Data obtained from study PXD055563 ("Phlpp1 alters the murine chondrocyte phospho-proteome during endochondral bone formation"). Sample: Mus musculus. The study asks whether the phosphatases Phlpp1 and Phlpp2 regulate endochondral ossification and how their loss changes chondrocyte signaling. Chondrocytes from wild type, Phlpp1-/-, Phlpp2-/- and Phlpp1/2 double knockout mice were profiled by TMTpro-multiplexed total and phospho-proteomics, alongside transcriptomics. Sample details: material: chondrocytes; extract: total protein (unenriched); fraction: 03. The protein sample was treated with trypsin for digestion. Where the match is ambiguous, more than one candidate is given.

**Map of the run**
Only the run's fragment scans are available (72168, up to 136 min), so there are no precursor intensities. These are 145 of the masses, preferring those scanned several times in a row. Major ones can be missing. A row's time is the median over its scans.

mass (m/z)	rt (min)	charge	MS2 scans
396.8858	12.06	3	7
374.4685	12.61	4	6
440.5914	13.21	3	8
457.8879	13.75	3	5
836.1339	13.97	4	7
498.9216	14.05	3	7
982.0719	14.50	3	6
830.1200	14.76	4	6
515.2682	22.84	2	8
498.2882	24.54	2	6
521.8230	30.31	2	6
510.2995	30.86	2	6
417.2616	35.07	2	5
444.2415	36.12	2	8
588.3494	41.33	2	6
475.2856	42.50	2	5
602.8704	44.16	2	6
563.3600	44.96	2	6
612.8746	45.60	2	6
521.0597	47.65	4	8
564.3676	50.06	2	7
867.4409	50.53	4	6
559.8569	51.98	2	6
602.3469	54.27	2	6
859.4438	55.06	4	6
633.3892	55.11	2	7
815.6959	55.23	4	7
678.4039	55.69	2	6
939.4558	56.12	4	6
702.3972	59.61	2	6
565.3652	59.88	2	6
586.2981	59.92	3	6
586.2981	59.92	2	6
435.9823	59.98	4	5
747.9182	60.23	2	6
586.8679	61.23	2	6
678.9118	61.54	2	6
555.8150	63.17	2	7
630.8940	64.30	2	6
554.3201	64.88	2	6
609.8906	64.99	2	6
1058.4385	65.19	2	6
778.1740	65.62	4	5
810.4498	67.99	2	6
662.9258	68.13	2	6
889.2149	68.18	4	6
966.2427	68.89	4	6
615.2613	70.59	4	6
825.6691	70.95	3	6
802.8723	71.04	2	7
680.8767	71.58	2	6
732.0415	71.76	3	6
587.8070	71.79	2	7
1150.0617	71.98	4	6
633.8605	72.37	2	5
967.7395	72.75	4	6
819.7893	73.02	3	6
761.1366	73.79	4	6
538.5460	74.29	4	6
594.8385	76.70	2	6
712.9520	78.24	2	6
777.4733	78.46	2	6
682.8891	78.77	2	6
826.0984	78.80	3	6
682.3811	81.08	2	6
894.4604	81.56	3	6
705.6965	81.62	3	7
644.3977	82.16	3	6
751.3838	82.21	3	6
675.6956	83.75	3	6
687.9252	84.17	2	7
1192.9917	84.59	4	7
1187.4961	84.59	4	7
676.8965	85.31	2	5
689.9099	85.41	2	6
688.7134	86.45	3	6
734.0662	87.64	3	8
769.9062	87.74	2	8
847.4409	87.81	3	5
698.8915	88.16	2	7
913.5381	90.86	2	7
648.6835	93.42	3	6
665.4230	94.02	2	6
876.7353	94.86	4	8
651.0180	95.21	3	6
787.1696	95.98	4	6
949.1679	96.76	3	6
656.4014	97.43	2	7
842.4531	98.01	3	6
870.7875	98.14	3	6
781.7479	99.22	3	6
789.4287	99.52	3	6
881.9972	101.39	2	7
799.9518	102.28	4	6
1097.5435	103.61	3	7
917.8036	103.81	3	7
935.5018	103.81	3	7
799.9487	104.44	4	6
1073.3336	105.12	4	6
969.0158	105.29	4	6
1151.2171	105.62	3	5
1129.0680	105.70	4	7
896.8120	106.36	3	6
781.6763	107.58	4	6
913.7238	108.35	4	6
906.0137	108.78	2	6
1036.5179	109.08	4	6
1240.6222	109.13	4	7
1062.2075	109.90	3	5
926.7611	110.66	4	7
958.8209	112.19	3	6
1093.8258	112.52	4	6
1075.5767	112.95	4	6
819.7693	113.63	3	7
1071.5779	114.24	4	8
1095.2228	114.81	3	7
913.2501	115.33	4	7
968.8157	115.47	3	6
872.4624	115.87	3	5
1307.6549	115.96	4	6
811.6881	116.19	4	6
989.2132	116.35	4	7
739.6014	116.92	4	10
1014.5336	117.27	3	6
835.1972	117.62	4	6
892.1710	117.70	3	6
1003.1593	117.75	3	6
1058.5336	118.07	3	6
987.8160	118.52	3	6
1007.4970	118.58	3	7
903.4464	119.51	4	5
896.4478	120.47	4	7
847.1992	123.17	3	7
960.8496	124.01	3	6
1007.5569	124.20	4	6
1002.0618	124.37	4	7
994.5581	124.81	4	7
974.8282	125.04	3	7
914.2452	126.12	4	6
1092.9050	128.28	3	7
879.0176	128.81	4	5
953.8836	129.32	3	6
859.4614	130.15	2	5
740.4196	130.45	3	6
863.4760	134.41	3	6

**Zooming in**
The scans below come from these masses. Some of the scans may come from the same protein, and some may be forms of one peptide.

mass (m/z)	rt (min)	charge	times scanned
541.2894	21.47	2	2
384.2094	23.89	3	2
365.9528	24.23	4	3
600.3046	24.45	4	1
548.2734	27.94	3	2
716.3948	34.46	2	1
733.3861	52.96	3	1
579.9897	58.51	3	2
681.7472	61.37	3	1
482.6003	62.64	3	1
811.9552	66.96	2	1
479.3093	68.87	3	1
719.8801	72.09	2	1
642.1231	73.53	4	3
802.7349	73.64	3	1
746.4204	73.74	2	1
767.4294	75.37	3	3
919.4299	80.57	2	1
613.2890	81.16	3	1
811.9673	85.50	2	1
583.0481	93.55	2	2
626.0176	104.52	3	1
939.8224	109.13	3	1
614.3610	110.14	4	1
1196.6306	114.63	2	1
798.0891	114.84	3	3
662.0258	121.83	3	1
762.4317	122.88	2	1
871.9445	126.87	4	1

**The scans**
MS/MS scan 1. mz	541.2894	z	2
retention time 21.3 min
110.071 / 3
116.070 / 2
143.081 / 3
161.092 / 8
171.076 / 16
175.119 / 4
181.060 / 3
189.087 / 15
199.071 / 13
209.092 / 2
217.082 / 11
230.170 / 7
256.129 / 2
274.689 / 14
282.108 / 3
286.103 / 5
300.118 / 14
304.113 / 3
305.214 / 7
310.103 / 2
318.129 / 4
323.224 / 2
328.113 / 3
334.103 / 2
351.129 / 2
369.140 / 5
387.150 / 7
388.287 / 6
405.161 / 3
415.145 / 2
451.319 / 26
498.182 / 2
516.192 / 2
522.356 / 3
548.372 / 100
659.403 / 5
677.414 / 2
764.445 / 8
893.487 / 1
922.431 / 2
Proposed peptide: TSESEPK(+304.21)
Match confidence: 99%
Fragment matches:
161.09,a2
171.08,b2-H2O
189.09,b2
199.07,internal-SE-H2O
217.08,internal-SE
286.10,internal-SES-H2O
300.12,b3-H2O
304.11,internal-SES
305.21,cleaved tag
318.13,b3
387.15,b4-H2O
405.16,b4
451.32,y1
516.19,b5-H2O
548.37,y2
659.40,y3-H2O
677.41,y3
764.45,y4
893.49,y5

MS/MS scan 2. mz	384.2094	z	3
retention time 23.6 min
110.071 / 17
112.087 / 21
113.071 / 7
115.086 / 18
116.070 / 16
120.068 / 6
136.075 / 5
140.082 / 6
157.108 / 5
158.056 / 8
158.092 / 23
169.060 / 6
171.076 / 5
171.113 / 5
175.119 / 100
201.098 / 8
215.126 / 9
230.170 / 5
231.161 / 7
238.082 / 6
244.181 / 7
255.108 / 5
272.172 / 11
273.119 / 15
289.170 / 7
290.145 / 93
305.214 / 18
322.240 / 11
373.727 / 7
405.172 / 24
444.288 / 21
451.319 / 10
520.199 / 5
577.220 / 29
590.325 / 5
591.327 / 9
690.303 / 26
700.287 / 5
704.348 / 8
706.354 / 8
Proposed peptide: (+304.21)-RIGDDDR
Match confidence: 90%
Other possibilities: (+304.21)-RGLDDDR [5%]
The fragments do not clearly separate these candidates.
Fragment matches, assuming the first:
112.09,imm. R-NH3
157.11,y1-H2O
158.09,y1-NH3
171.11,internal-IG
175.12,y1
231.16,b1++
273.12,y2-NH3
290.15,y2
305.21,cleaved tag
373.73,b4++
405.17,y3
520.20,y4
577.22,y5
690.30,y6

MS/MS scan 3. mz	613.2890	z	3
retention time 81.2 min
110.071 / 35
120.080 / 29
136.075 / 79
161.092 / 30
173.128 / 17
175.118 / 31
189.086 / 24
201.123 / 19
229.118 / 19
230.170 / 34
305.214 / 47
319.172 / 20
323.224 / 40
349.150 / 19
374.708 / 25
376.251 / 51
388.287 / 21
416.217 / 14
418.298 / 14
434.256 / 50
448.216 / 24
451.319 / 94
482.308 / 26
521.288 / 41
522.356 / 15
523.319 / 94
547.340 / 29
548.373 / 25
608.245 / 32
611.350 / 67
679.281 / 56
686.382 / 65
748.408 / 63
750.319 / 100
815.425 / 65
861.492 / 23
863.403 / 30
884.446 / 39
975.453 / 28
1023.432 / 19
Proposed peptide: (+304.21)-AFYEC(+57.02)LAAC(+57.02)EGSR
Match confidence: 99%
Fragment matches:
120.08,imm. F
136.08,imm. Y
175.12,y1
305.21,cleaved tag
319.17,y3
376.25,b1
448.22,y4
523.32,b2
608.25,y5
679.28,y6
686.38,b3
750.32,y7
815.43,b4
863.40,y8
975.45,b5
1023.43,y9

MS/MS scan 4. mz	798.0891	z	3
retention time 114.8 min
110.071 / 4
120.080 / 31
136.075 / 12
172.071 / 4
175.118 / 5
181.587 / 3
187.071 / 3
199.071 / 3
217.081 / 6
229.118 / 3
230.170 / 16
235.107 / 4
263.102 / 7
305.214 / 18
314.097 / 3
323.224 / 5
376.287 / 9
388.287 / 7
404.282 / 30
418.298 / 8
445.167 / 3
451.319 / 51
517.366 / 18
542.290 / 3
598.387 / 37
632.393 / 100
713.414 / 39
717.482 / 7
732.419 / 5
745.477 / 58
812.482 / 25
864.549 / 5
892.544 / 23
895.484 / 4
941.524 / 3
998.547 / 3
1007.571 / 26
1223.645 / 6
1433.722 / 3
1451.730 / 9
Proposed peptide: (+304.21)-VIDIFDTDGNGEVDFK(+304.21)
Match confidence: 99%
Fragment matches:
120.08,imm. F
172.07,internal-GN
187.07,internal-GE
199.07,internal-DT-H2O
217.08,internal-DT
229.12,internal-ID
235.11,internal-FD-CO
263.10,internal-FD
305.21,cleaved tag
376.29,a1
404.28,b1
451.32,y1
517.37,b2
598.39,y2
632.39,b3
713.41,y3
717.48,a4
745.48,b4
812.48,y4
864.55,a5
892.54,b5
941.52,y5
998.55,y6
1007.57,b6
1223.65,b8
1433.72,b11-H2O
1451.73,b11

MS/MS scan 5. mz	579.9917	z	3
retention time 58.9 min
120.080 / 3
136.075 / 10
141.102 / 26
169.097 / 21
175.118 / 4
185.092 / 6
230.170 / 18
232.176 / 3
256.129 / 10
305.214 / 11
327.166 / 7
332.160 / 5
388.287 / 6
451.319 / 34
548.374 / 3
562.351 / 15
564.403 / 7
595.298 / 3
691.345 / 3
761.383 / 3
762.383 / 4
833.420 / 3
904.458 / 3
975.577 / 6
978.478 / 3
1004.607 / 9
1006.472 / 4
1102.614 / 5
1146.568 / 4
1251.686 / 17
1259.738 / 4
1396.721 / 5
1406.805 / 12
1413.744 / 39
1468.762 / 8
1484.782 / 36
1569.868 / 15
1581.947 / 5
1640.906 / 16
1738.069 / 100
Proposed peptide: PAYFQRPENALK(+304.21)
Match confidence: 99%
Fragment matches:
120.08,imm. F
136.08,imm. Y
141.10,a2
169.10,b2
305.21,cleaved tag
332.16,b3
451.32,y1
564.40,y2
595.30,internal-YFQR
975.58,y6
1259.74,y8
1406.81,y9
1569.87,y10
1640.91,y11

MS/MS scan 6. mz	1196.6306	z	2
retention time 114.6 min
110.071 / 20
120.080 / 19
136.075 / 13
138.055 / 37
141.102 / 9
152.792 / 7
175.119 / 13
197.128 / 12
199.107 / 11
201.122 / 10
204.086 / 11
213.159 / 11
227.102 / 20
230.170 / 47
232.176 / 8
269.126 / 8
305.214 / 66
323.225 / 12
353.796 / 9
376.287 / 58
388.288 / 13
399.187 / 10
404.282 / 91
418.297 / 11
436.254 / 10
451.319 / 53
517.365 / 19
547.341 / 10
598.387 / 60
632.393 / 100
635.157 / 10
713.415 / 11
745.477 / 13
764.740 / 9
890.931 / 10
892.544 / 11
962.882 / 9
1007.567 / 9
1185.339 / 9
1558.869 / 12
The same neutral mass as scan 4, at another charge and at about the same time. The peaks in common include scan 4's b2, b3, b4, b5, b6, y1, y2 and y3.
Proposed peptide: (+304.21)-VIDIFDTDGNGEVDFK(+304.21)
Match confidence: 99%
Fragment matches:
120.08,imm. F
305.21,cleaved tag
376.29,a1
404.28,b1
451.32,y1
517.37,b2
598.39,y2
632.39,b3
713.42,y3
745.48,b4
892.54,b5
1007.57,b6

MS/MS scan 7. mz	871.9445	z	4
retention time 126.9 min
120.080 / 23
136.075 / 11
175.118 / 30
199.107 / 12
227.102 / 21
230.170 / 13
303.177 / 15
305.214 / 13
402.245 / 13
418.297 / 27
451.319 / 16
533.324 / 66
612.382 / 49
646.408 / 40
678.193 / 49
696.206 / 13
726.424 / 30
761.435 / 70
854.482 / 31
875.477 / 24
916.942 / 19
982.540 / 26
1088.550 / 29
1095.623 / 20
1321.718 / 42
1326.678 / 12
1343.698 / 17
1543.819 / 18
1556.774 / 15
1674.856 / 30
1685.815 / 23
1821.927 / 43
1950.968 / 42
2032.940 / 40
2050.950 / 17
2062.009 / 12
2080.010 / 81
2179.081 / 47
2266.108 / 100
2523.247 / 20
Proposed peptide: no peptide assigned

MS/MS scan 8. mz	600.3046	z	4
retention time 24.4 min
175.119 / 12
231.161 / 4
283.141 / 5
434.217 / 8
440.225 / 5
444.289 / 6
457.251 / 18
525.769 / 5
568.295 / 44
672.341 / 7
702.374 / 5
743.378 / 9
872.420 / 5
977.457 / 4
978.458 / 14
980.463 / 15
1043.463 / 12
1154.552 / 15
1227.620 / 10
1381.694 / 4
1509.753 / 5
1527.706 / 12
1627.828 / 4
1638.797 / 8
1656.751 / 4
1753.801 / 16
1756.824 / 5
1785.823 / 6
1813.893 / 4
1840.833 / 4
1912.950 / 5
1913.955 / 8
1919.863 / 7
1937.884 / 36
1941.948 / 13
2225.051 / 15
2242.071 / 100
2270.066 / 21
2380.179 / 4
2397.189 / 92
Proposed peptide: (+304.21)-RPSPEGC(+57.02)RPGQEASQPGGAR
Match confidence: 99%
Fragment matches:
175.12,y1
231.16,b1++
283.14,internal-PGQ
440.23,y5-NH3
457.25,y5
672.34,y7
743.38,y8
872.42,y9
1154.55,y12
1227.62,b8-NH3
1381.69,b10-NH3
1509.75,b11-NH3
1527.71,y15
1638.80,b12-NH3
1656.75,y16
1753.80,y17
1813.89,b14
1840.83,y18
1913.96,a15
1919.86,y19-H2O
1937.88,y19
1941.95,b15

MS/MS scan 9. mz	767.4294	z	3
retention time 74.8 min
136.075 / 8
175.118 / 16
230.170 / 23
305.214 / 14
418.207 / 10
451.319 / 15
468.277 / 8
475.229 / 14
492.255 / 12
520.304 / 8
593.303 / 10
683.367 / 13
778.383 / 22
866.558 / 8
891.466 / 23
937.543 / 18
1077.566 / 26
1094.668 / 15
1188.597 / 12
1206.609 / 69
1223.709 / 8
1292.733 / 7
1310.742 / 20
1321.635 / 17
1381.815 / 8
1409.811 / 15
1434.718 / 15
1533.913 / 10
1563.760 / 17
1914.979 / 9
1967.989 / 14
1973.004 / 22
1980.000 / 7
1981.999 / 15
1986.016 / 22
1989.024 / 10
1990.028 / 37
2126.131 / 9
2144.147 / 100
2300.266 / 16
Proposed peptide: (+304.21)-K(+304.21)ELDESVLGQTGPYR
Match confidence: 99%
Fragment matches:
136.08,imm. Y
175.12,y1
305.21,cleaved tag
418.21,y3-NH3
475.23,y4-NH3
492.26,y4
593.30,y5
778.38,y7
866.56,b2
891.47,y8
1077.57,y10
1094.67,b4
1188.60,y11-H2O
1206.61,y11
1223.71,b5
1292.73,b6-H2O
1310.74,b6
1321.64,y12
1381.82,a7
1409.81,b7
1434.72,y13
1563.76,y14
2300.27,prec

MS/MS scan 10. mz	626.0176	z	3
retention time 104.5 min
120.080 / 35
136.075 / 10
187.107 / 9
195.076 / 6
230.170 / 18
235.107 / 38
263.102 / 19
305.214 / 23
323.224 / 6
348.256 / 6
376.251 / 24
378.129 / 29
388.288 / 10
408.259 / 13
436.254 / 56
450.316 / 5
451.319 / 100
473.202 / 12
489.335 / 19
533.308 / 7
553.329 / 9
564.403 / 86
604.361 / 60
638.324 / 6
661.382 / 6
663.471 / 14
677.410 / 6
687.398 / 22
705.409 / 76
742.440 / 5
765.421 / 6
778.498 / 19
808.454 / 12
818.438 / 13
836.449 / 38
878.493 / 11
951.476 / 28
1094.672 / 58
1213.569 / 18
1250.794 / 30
Proposed peptide: (+304.21)-ALDTMN(+0.98)FDVIK(+304.21)
Match confidence: 99%
Fragment matches:
120.08,imm. F
235.11,internal-N(+0.98)F-CO
263.10,internal-N(+0.98)F
305.21,cleaved tag
348.26,a1
376.25,b1
378.13,internal-N(+0.98)FD
451.32,y1
489.34,b2
564.40,y2
604.36,b3
663.47,y3
677.41,a4
687.40,b4-H2O
705.41,b4
778.50,y4
808.45,a5
818.44,b5-H2O
836.45,b5
951.48,b6
1213.57,b8

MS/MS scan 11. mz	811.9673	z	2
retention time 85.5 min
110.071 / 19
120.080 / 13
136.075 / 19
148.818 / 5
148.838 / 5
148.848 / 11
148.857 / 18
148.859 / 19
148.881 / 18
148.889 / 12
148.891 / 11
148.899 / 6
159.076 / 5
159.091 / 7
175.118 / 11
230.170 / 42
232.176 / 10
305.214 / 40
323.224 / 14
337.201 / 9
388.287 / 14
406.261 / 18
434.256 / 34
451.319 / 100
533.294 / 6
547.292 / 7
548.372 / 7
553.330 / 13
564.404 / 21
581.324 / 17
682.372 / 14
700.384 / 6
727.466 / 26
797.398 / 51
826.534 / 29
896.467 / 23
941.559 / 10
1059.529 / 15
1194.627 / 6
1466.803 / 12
Proposed peptide: (+304.21)-EFTN(+0.98)VYIK(+304.21)
Match confidence: 99%
Fragment matches:
120.08,imm. F
136.08,imm. Y
305.21,cleaved tag
406.26,a1
434.26,b1
451.32,y1
553.33,a2
564.40,y2
581.32,b2
682.37,b3
727.47,y3
797.40,b4
826.53,y4
896.47,b5
941.56,y5
1059.53,b6

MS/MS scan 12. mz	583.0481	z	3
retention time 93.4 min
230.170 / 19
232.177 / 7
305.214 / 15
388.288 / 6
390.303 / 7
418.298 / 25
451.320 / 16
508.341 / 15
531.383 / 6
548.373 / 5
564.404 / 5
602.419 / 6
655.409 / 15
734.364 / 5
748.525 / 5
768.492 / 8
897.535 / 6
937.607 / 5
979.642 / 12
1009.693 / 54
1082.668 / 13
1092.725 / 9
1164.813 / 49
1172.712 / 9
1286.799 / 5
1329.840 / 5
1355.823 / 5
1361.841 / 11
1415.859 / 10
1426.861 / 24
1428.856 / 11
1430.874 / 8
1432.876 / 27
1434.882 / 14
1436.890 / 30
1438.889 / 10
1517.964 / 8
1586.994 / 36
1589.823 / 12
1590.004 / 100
Proposed peptide: (+304.21)-LK(+304.21)ELFGK(+304.21)
Match confidence: 95%
Fragment matches:
305.21,cleaved tag
390.30,a1
418.30,b1
451.32,y1
508.34,y2
655.41,y3
768.49,y4
897.54,y5
979.64,b3
1092.73,b4
1329.84,y6

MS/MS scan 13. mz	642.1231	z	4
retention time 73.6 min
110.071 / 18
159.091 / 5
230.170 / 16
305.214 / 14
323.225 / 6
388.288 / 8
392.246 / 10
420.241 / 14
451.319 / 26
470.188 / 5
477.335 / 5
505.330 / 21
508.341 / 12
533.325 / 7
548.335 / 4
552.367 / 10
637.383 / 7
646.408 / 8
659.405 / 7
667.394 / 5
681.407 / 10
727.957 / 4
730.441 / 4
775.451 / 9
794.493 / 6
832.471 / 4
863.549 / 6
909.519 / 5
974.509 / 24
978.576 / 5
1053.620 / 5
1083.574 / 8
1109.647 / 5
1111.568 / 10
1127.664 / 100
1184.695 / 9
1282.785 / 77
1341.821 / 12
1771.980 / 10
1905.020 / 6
Proposed peptide: (+304.21)-SLPGAEDHIK(+304.21)DLETK(+304.21)
Match confidence: 99%
Fragment matches:
110.07,imm. H
305.21,cleaved tag
392.25,b1
451.32,y1
470.19,internal-PGAED
477.34,a2
505.33,b2
552.37,y2
659.41,b4
681.41,y3
727.96,y7++
730.44,b5
794.49,y4
909.52,y5
974.51,b7
1083.57,a8
1111.57,b8
1341.82,y6
1771.98,b11

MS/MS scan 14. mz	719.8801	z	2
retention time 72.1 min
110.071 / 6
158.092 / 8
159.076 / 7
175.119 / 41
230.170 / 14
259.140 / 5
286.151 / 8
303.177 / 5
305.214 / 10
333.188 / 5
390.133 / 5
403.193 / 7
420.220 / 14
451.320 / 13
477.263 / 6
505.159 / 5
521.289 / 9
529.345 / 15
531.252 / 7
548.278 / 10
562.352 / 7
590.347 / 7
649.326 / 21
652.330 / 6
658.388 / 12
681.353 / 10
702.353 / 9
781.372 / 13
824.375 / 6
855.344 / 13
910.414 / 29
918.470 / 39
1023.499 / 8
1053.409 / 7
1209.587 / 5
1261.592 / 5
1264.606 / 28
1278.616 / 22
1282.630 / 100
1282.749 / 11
Proposed peptide: (+304.21)-TDMEEIIQR
Match confidence: 99%
Fragment matches:
158.09,y1-NH3
175.12,y1
286.15,y2-NH3
303.18,y2
305.21,cleaved tag
390.13,internal-MEE
505.16,internal-DMEE
521.29,b2
529.35,y4
652.33,b3
658.39,y5
781.37,b4
910.41,b5
918.47,y7
1023.50,b6

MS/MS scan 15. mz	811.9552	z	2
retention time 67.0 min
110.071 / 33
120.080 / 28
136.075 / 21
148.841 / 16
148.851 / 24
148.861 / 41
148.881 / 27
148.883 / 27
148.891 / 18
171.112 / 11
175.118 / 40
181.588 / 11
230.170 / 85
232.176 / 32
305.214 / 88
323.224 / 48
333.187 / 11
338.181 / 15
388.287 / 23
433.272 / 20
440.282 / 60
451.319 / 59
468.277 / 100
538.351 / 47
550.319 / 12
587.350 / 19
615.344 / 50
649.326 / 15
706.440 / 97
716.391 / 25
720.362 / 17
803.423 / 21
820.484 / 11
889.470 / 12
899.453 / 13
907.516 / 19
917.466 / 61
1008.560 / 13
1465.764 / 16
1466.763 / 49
Proposed peptide: (+304.21)-YFTSNPASK(+304.21)
Match confidence: 99%
Fragment matches:
120.08,imm. F
136.08,imm. Y
305.21,cleaved tag
440.28,a1
451.32,y1
468.28,b1
538.35,y2
587.35,a2
615.34,b2
706.44,y4
716.39,b3
803.42,b4
820.48,y5
889.47,a5
899.45,b5-H2O
907.52,y6
917.47,b5
1008.56,y7

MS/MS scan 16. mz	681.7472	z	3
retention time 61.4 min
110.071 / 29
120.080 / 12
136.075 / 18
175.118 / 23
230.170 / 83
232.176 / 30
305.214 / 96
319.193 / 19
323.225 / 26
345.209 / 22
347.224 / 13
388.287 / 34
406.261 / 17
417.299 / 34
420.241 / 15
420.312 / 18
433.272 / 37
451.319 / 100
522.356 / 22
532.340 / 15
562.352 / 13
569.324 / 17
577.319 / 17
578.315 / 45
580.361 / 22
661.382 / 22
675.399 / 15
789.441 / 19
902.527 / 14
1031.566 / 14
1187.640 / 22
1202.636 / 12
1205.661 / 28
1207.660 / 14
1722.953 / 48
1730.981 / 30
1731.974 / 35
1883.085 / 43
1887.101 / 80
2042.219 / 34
Proposed peptide: (+304.21)-QVEQLEK(+304.21)EK(+304.21)
Match confidence: 99%
Fragment matches:
305.21,cleaved tag
433.27,b1
451.32,y1
532.34,b2
562.35,y2-H2O
580.36,y2
661.38,b3
789.44,b4
902.53,b5
1031.57,b6

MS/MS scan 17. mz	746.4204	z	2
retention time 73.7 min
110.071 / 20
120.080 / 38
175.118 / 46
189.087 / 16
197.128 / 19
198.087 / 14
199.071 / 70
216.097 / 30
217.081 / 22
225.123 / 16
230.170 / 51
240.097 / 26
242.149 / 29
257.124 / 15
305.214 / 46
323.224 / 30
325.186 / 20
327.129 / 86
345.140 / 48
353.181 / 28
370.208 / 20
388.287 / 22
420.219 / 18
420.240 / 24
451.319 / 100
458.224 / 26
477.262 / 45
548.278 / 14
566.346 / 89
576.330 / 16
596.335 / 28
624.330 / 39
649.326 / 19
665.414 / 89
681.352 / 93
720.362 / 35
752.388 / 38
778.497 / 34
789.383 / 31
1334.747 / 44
Proposed peptide: DTQLQQIVDK(+304.21)
Match confidence: 99%
Fragment matches:
189.09,a2
199.07,b2-H2O
217.08,b2
305.21,cleaved tag
327.13,b3-H2O
345.14,b3
370.21,internal-QLQ
451.32,y1
458.22,b4
566.35,y2
665.41,y3
778.50,y4

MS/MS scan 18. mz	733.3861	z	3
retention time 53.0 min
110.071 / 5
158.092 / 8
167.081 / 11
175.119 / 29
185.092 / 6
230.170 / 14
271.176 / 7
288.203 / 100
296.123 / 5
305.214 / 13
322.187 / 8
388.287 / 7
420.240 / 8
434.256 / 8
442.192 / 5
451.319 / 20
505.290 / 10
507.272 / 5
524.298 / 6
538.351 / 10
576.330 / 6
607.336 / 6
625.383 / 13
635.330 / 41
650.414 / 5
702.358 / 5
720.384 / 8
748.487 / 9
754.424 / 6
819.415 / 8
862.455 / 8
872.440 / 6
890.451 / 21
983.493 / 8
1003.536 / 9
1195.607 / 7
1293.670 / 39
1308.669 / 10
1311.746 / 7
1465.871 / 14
Proposed peptide: (+304.21)-DSQPSALPSEQESSK(+304.21)
Match confidence: 99%
Fragment matches:
305.21,cleaved tag
420.24,b1
442.19,internal-PSEQ
451.32,y1
507.27,b2
538.35,y2
607.34,a3
625.38,y3
635.33,b3
754.42,y4
819.42,b5
862.46,a6
872.44,b6-H2O
890.45,b6
1003.54,b7
1195.61,y8

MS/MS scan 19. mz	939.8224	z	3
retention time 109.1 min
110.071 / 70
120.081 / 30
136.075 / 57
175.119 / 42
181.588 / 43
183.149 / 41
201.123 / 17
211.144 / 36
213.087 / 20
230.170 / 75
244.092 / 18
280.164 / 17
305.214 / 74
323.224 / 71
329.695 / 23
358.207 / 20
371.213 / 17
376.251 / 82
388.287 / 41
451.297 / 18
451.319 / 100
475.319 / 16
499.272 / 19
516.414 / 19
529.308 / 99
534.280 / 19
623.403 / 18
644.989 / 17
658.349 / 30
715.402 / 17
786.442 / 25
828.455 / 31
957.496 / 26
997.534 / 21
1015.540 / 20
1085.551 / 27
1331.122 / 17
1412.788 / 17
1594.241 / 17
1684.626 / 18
Proposed peptide: (+304.21)-APQGGAQTPLYC(+57.02)ALQEGIEPLSGR
Match confidence: 90%
Fragment matches:
136.08,imm. Y
175.12,y1
305.21,cleaved tag
376.25,b1
529.31,y5
534.28,y10-H2O++
658.35,y6
715.40,b5
786.44,b6
828.46,y8
957.50,y9
997.53,b8-H2O
1015.54,b8
1085.55,y10

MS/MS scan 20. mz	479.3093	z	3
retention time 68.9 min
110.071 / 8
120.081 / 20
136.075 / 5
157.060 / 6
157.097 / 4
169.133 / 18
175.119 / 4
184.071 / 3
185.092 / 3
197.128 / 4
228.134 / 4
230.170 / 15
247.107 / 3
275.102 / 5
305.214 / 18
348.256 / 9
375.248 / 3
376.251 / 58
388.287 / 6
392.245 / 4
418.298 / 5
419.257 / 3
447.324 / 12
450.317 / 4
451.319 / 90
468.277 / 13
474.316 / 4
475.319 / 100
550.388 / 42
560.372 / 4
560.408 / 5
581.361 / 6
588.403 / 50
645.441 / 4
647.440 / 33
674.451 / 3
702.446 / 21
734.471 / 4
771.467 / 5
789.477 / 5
Proposed peptide: (+304.21)-AVLNSPVK(+304.21)
Match confidence: 99%
Fragment matches:
157.10,internal-SP-CO
169.13,internal-PV-CO
185.09,internal-SP
197.13,internal-PV
228.13,internal-LN
305.21,cleaved tag
348.26,a1
376.25,b1
447.32,a2
451.32,y1
475.32,b2
550.39,y2
560.41,a3
588.40,b3
647.44,y3
674.45,a4
702.45,b4
734.47,y4
771.47,b5-H2O
789.48,b5

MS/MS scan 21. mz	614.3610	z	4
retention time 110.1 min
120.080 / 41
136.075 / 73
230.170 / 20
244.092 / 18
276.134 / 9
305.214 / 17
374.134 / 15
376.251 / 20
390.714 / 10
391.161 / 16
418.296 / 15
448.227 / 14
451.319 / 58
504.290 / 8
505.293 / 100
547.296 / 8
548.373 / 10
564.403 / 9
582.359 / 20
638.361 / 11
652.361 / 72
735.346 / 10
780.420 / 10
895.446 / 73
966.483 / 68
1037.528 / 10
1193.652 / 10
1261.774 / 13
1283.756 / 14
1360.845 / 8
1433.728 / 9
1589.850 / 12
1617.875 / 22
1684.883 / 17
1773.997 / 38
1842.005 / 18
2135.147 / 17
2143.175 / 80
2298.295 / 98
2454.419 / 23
Proposed peptide: unidentified

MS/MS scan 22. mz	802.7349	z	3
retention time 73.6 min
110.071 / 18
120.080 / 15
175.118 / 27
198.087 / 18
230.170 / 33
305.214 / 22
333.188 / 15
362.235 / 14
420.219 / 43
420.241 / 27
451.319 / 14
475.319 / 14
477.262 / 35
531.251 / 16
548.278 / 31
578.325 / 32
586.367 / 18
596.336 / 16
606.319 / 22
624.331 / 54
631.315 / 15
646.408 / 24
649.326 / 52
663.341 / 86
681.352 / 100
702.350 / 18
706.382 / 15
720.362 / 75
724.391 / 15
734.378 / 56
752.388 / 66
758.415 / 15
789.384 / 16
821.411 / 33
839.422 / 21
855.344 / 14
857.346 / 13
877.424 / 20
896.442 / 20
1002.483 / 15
Proposed peptide: (+304.21)-GISQTGAPVC(+57.02)EEDGDAGLGIR
Match confidence: 90%
Fragment matches:
175.12,y1
305.21,cleaved tag
362.24,b1
475.32,b2
586.37,y6
758.42,y8
1002.48,y10

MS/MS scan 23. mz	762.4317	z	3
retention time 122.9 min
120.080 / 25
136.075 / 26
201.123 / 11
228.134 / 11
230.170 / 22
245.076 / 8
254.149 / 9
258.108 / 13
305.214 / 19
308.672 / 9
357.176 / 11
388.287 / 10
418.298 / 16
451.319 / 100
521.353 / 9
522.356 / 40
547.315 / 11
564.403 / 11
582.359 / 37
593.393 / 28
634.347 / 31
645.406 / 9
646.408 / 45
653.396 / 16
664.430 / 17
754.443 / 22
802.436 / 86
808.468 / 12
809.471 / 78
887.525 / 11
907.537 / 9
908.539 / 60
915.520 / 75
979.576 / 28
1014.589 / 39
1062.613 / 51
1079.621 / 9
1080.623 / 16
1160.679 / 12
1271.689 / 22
Proposed peptide: (+304.21)-NQSPAIVQEFLTAMK(+304.21)
Match confidence: 99%
Fragment matches:
120.08,imm. F
228.13,internal-VQ
258.11,internal-QE
305.21,cleaved tag
357.18,internal-VQE
451.32,y1
547.32,b2
582.36,y2
634.35,b3
653.40,y3
754.44,y4
802.44,b5
887.53,a6
915.52,b6
1014.59,b7
1271.69,b9
Likely also present: (+304.21)-LLDYVATVEDEAAAAK(+304.21) (3+), giving y2 522.36, y3 593.39, b3 646.41, y4 664.43, b4 809.47, b5 908.54, b6 979.58, b7 1080.62

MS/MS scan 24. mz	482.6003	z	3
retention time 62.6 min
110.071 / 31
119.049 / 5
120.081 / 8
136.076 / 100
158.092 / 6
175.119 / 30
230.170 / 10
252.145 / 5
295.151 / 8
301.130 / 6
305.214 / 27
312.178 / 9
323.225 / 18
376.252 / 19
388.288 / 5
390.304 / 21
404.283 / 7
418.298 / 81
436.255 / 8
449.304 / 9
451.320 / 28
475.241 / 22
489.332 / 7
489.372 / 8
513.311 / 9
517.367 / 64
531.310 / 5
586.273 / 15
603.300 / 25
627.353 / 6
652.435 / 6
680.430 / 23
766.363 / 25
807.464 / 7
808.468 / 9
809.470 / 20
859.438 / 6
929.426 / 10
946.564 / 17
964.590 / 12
Proposed peptide: (+304.21)-LVYYQYHR
Match confidence: 99%
Fragment matches:
110.07,imm. H
136.08,imm. Y
158.09,y1-NH3
175.12,y1
295.15,y2-NH3
301.13,internal-YH
305.21,cleaved tag
312.18,y2
390.30,a1
418.30,b1
475.24,y3
489.37,a2
517.37,b2
586.27,y4-NH3
603.30,y4
652.44,a3
680.43,b3
766.36,y5
929.43,y6

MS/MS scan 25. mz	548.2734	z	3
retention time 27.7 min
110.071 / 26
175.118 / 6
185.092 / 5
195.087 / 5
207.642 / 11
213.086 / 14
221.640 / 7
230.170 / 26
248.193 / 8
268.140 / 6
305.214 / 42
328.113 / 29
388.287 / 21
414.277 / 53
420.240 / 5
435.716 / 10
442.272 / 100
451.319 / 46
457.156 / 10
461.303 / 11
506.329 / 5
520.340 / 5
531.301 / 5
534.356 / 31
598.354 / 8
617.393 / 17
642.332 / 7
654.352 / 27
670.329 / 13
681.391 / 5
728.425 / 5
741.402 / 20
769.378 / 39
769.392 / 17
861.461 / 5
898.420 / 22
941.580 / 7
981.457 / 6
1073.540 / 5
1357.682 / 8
Proposed peptide: (+304.21)-HPDDEM(+15.99)M(+15.99)K(+304.21)
Match confidence: 99%
Fragment matches:
110.07,imm. H
185.09,internal-PD-CO
213.09,internal-PD
221.64,b1++
305.21,cleaved tag
328.11,internal-PDD
414.28,a1
442.27,b1
451.32,y1
457.16,internal-PDDE
534.36,y2-CH4SO
598.35,y2
654.35,b3
681.39,y3-CH4SO
769.38,b4
898.42,b5
981.46,b6-CH4SO

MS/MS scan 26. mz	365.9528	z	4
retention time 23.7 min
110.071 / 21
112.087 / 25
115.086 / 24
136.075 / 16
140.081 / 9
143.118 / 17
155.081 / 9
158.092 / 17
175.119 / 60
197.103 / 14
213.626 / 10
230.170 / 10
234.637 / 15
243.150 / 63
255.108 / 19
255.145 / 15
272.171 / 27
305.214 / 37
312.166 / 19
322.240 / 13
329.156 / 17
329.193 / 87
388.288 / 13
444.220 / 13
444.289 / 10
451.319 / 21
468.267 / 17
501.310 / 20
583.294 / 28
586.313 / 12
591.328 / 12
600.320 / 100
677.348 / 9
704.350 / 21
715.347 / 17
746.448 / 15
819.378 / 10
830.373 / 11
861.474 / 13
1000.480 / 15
Proposed peptide: (+304.21)-RGLDDDRGPR
Match confidence: 99%
Fragment matches:
112.09,imm. R-NH3
155.08,internal-GP
158.09,y1-NH3
175.12,y1
234.64,y4-NH3++
243.15,y4++
255.15,y2-NH3
272.17,y2
305.21,cleaved tag
312.17,y3-NH3
329.16,internal-DRG
329.19,y3
468.27,y4-NH3
501.31,b2-NH3
583.29,y5-NH3
586.31,b8-H2O++
600.32,y5
715.35,y6
746.45,b4
830.37,y7
861.47,b5
1000.48,y9

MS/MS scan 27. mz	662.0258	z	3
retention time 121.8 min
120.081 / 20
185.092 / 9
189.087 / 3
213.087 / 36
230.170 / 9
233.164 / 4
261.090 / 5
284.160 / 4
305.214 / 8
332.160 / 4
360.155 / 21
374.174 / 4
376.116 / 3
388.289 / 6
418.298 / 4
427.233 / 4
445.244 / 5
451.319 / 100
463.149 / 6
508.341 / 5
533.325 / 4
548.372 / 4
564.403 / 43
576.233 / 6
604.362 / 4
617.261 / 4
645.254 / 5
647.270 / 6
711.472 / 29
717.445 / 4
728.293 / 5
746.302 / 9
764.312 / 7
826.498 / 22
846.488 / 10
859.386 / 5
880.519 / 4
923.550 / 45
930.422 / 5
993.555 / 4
Proposed peptide: TSISDMELALPDFLK(+304.21)
Match confidence: 99%
Fragment matches:
120.08,imm. F
185.09,internal-PD-CO
189.09,b2
213.09,internal-PD
261.09,internal-ME
284.16,b3-H2O
305.21,cleaved tag
360.16,internal-PDF
374.17,internal-MEL
376.12,internal-DME
451.32,y1
463.15,internal-SDME
564.40,y2
617.26,b6-H2O
711.47,y3
746.30,b7-H2O
764.31,b7
826.50,y4
859.39,b8-H2O
923.55,y5
930.42,b9-H2O

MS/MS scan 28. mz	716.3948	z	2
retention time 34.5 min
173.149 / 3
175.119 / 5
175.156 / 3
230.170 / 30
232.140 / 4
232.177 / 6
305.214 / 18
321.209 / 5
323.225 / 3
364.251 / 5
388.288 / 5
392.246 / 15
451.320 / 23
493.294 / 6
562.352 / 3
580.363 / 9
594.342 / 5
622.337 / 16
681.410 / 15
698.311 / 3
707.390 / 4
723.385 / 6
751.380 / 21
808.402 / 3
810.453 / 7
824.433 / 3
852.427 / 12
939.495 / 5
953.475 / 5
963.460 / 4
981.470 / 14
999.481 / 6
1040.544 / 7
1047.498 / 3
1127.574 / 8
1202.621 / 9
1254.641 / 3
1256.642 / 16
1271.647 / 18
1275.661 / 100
Proposed peptide: (+304.21)-STEETEK(+304.21)
Match confidence: 99%
Fragment matches:
305.21,cleaved tag
364.25,a1
392.25,b1
451.32,y1
493.29,b2
562.35,y2-H2O
580.36,y2
594.34,a3
622.34,b3
681.41,y3
707.39,prec-H2O++
723.39,a4
751.38,b4
810.45,y4
824.43,a5
852.43,b5
939.50,y5
953.48,a6
963.46,b6-H2O
981.47,b6
1040.54,y6

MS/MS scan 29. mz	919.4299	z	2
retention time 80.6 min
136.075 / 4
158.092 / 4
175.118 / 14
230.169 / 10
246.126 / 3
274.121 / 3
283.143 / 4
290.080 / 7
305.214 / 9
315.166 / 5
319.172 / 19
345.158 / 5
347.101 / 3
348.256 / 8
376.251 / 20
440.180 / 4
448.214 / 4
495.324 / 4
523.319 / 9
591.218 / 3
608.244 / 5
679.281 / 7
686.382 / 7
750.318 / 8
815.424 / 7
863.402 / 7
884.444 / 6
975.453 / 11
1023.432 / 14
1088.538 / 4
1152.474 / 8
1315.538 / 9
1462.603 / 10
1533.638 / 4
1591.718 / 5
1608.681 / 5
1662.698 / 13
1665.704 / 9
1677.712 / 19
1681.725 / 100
The same neutral mass as scan 3, in a different charge state. Shared peaks include scan 3's y1, y3, y4, y5, y6, y7, y8 and y9.
Proposed peptide: (+304.21)-AFYEC(+57.02)LAAC(+57.02)EGSR
Match confidence: 99%
Fragment matches:
136.08,imm. Y
158.09,y1-NH3
175.12,y1
246.13,internal-C(+57.02)L-CO
274.12,internal-C(+57.02)L
290.08,internal-EC(+57.02)
305.21,cleaved tag
319.17,y3
345.16,internal-C(+57.02)LA
347.10,internal-C(+57.02)EG
348.26,a1
376.25,b1
440.18,internal-FYE
448.21,y4
495.32,a2
523.32,b2
591.22,y5-NH3
608.24,y5
679.28,y6
686.38,b3
750.32,y7
815.42,b4
863.40,y8
975.45,b5
1023.43,y9
1088.54,b6
1152.47,y10
1315.54,y11
1462.60,y12

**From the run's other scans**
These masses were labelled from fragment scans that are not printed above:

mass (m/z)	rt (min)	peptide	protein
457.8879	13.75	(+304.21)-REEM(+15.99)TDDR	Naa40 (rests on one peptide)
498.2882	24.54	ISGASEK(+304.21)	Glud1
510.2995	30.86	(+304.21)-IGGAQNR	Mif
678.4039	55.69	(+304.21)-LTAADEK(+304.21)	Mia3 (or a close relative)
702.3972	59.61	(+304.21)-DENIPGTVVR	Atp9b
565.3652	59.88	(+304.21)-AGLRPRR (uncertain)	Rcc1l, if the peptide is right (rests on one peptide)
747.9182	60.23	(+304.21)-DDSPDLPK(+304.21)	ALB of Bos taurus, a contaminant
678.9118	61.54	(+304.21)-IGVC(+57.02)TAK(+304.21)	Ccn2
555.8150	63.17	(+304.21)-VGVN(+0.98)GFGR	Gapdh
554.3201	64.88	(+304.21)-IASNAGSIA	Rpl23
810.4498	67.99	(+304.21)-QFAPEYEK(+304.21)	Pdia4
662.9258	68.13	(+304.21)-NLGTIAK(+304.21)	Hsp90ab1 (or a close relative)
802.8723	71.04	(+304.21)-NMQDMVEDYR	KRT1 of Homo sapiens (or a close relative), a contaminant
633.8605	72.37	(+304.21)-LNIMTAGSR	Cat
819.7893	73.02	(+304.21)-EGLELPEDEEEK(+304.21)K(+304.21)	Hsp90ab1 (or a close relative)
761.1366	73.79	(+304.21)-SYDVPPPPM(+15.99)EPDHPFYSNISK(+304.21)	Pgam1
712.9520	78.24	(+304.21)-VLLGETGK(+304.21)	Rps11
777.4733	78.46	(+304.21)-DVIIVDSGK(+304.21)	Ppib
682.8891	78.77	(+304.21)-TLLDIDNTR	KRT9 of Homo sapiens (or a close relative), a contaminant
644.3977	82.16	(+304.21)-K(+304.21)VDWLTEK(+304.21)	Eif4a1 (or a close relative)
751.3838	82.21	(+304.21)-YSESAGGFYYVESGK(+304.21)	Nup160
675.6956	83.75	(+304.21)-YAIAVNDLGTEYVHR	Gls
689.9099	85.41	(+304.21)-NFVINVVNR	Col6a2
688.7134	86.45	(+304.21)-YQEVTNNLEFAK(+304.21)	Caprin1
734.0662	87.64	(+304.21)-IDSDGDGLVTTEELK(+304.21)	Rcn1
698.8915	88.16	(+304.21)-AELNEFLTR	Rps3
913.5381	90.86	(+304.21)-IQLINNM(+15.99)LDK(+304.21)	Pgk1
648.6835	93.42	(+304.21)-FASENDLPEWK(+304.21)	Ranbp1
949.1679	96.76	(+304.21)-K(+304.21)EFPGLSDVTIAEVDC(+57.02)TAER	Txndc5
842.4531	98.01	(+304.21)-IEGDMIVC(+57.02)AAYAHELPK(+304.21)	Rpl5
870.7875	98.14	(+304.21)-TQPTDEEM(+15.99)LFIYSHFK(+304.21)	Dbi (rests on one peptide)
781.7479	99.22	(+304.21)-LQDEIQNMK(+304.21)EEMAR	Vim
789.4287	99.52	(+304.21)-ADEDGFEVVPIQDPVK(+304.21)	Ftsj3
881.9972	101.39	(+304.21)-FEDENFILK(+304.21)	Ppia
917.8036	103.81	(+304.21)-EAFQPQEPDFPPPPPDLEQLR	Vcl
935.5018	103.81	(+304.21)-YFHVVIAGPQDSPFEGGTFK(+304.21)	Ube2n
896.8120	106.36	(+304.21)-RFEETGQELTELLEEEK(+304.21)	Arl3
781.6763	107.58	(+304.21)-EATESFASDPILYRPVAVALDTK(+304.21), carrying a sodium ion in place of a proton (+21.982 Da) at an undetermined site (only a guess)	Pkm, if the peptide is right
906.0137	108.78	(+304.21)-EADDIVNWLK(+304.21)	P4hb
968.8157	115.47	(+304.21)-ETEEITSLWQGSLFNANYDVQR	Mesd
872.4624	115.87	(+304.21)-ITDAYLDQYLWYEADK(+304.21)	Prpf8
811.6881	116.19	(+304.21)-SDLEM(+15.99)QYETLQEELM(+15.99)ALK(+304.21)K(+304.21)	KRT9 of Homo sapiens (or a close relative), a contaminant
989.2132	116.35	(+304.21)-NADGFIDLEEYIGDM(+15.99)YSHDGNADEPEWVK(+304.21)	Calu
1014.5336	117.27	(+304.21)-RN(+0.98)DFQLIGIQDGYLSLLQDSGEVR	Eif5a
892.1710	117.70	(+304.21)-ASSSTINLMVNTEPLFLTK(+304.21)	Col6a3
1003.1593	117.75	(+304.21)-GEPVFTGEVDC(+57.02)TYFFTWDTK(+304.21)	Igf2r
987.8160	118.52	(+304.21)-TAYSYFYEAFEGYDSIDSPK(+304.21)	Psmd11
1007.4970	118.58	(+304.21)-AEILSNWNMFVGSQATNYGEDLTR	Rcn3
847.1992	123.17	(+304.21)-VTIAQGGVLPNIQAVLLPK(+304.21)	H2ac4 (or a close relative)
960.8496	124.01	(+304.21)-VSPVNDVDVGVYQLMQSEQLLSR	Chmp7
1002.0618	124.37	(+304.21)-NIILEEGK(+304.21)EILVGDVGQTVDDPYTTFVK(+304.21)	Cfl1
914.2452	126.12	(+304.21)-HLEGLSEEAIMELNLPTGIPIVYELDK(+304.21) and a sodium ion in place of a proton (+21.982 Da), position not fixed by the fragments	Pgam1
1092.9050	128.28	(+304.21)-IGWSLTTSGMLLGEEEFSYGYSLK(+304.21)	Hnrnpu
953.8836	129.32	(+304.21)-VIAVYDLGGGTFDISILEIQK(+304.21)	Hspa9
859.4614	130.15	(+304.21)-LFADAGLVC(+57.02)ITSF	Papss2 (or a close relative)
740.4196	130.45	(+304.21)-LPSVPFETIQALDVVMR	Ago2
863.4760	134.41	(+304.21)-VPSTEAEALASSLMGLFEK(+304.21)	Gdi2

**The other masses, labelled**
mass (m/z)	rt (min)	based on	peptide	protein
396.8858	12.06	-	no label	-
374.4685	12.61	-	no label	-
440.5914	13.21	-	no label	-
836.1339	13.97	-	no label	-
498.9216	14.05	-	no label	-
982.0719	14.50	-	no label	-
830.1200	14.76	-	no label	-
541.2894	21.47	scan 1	TSESEPK(+304.21)	Tp53bp1
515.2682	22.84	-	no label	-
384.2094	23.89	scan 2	(+304.21)-RIGDDDR	Eif3a
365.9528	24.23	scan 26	(+304.21)-RGLDDDRGPR	Eif3a
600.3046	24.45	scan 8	(+304.21)-RPSPEGC(+57.02)RPGQEASQPGGAR	Chsy1
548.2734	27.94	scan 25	(+304.21)-HPDDEM(+15.99)M(+15.99)K(+304.21)	Crtap
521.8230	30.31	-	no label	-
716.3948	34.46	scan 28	(+304.21)-STEETEK(+304.21)	Rsf1
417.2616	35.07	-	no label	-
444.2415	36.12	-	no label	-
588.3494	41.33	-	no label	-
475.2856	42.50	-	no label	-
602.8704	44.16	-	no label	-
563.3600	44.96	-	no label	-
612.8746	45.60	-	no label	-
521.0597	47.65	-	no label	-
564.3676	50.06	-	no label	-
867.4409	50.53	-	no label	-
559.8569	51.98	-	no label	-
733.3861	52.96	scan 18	(+304.21)-DSQPSALPSEQESSK(+304.21)	Rsf1
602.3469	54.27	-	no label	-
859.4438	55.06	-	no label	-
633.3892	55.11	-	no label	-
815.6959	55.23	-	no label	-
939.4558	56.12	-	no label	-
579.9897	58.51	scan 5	PAYFQRPENALK(+304.21)	Eif3a
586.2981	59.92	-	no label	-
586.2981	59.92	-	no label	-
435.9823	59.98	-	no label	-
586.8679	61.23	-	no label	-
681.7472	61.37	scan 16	(+304.21)-QVEQLEK(+304.21)EK(+304.21)	Eif3a
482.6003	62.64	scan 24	(+304.21)-LVYYQYHR	Crtap
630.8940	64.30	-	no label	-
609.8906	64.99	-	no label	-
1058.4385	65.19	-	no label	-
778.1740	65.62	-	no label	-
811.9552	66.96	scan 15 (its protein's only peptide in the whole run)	(+304.21)-YFTSNPASK(+304.21)	Parl (rests on one peptide)
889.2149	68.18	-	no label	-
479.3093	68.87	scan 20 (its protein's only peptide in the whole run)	(+304.21)-AVLNSPVK(+304.21)	Sec24c (rests on one peptide)
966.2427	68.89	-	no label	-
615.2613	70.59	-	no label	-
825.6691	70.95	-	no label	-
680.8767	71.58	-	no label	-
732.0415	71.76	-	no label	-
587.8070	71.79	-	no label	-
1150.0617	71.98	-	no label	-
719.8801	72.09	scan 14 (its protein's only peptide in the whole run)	(+304.21)-TDMEEIIQR	Paip1 (rests on one peptide)
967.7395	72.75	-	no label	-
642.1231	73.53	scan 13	(+304.21)-SLPGAEDHIK(+304.21)DLETK(+304.21)	Crtap
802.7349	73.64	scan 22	(+304.21)-GISQTGAPVC(+57.02)EEDGDAGLGIR	Tp53bp1
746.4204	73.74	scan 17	DTQLQQIVDK(+304.21)	Ppp3r1
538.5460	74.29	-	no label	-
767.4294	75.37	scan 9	(+304.21)-K(+304.21)ELDESVLGQTGPYR	Timm44
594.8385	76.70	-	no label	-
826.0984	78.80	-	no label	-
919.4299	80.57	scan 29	(+304.21)-AFYEC(+57.02)LAAC(+57.02)EGSR	Crtap
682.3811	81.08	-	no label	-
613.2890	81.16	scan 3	(+304.21)-AFYEC(+57.02)LAAC(+57.02)EGSR	Crtap
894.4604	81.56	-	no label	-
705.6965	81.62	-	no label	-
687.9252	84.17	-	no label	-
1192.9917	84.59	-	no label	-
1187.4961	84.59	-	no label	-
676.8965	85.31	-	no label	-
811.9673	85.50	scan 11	(+304.21)-EFTN(+0.98)VYIK(+304.21)	Pabpc1
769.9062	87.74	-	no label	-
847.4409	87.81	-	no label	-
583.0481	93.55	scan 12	(+304.21)-LK(+304.21)ELFGK(+304.21)	Pabpc1 (or a close relative)
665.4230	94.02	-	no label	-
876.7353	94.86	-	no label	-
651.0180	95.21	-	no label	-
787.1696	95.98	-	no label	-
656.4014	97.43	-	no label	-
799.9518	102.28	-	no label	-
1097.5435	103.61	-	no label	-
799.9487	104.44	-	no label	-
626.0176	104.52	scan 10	(+304.21)-ALDTMN(+0.98)FDVIK(+304.21)	Pabpc1
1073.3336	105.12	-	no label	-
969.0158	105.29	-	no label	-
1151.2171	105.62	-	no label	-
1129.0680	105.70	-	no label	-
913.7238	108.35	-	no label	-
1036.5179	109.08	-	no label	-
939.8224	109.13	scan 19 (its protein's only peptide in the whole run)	(+304.21)-APQGGAQTPLYC(+57.02)ALQEGIEPLSGR	Dhrs13 (rests on one peptide)
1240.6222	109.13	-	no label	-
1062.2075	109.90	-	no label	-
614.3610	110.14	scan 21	no label	-
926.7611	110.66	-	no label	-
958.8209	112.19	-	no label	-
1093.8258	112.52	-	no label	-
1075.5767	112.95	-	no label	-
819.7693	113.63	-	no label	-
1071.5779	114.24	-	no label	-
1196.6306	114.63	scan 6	(+304.21)-VIDIFDTDGNGEVDFK(+304.21)	Ppp3r1
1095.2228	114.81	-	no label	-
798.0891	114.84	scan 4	(+304.21)-VIDIFDTDGNGEVDFK(+304.21)	Ppp3r1
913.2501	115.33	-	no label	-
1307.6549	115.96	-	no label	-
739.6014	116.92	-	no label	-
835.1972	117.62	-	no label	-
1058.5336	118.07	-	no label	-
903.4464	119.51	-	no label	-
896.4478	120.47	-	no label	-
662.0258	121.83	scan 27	TSISDMELALPDFLK(+304.21)	Crtap
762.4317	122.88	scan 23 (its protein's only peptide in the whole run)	(+304.21)-NQSPAIVQEFLTAMK(+304.21)	Crcp (rests on one peptide)
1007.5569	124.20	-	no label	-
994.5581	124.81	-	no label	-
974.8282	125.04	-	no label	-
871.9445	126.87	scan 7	no label	-
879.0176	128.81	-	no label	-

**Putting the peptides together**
- Scans 1 and 22: 2 peptides of TP53-binding protein 1 (Tp53bp1, P70399). These scans cover residues 492-498 and 1363-1383 of its 1969 residues.
- Scans 2, 5, 16 and 26: 4 peptides of Eukaryotic translation initiation factor 3 subunit A (Eif3a, P23116). These scans cover residues 2-13, 673-681, 960-969 and 1000-1006 of its 1344 residues.
- Scans 3, 13, 24, 25, 27 and 29: 5 peptides of Cartilage-associated protein (Crtap, Q9CYD3). These scans cover residues 174-181, 189-203, 223-250 and 334-341 of its 400 residues.
- Scans 4, 6 and 17: 2 peptides of Calcineurin subunit B type 1 (Ppp3r1, Q63810). These scans cover residues 58-73 and 126-135 of its 170 residues.
- Scans 10, 11 and 12: 3 peptides of Polyadenylate-binding protein 1 (Pabpc1, P29341). These scans cover residues 68-78, 189-196 and 207-213 of its 636 residues. 1 of the peptides could also come from a close relative.
- Scans 18 and 28: 2 peptides of Remodeling and spacing factor 1 (Rsf1, E9PWW9). These scans cover residues 371-377 and 1326-1340 of its 1441 residues.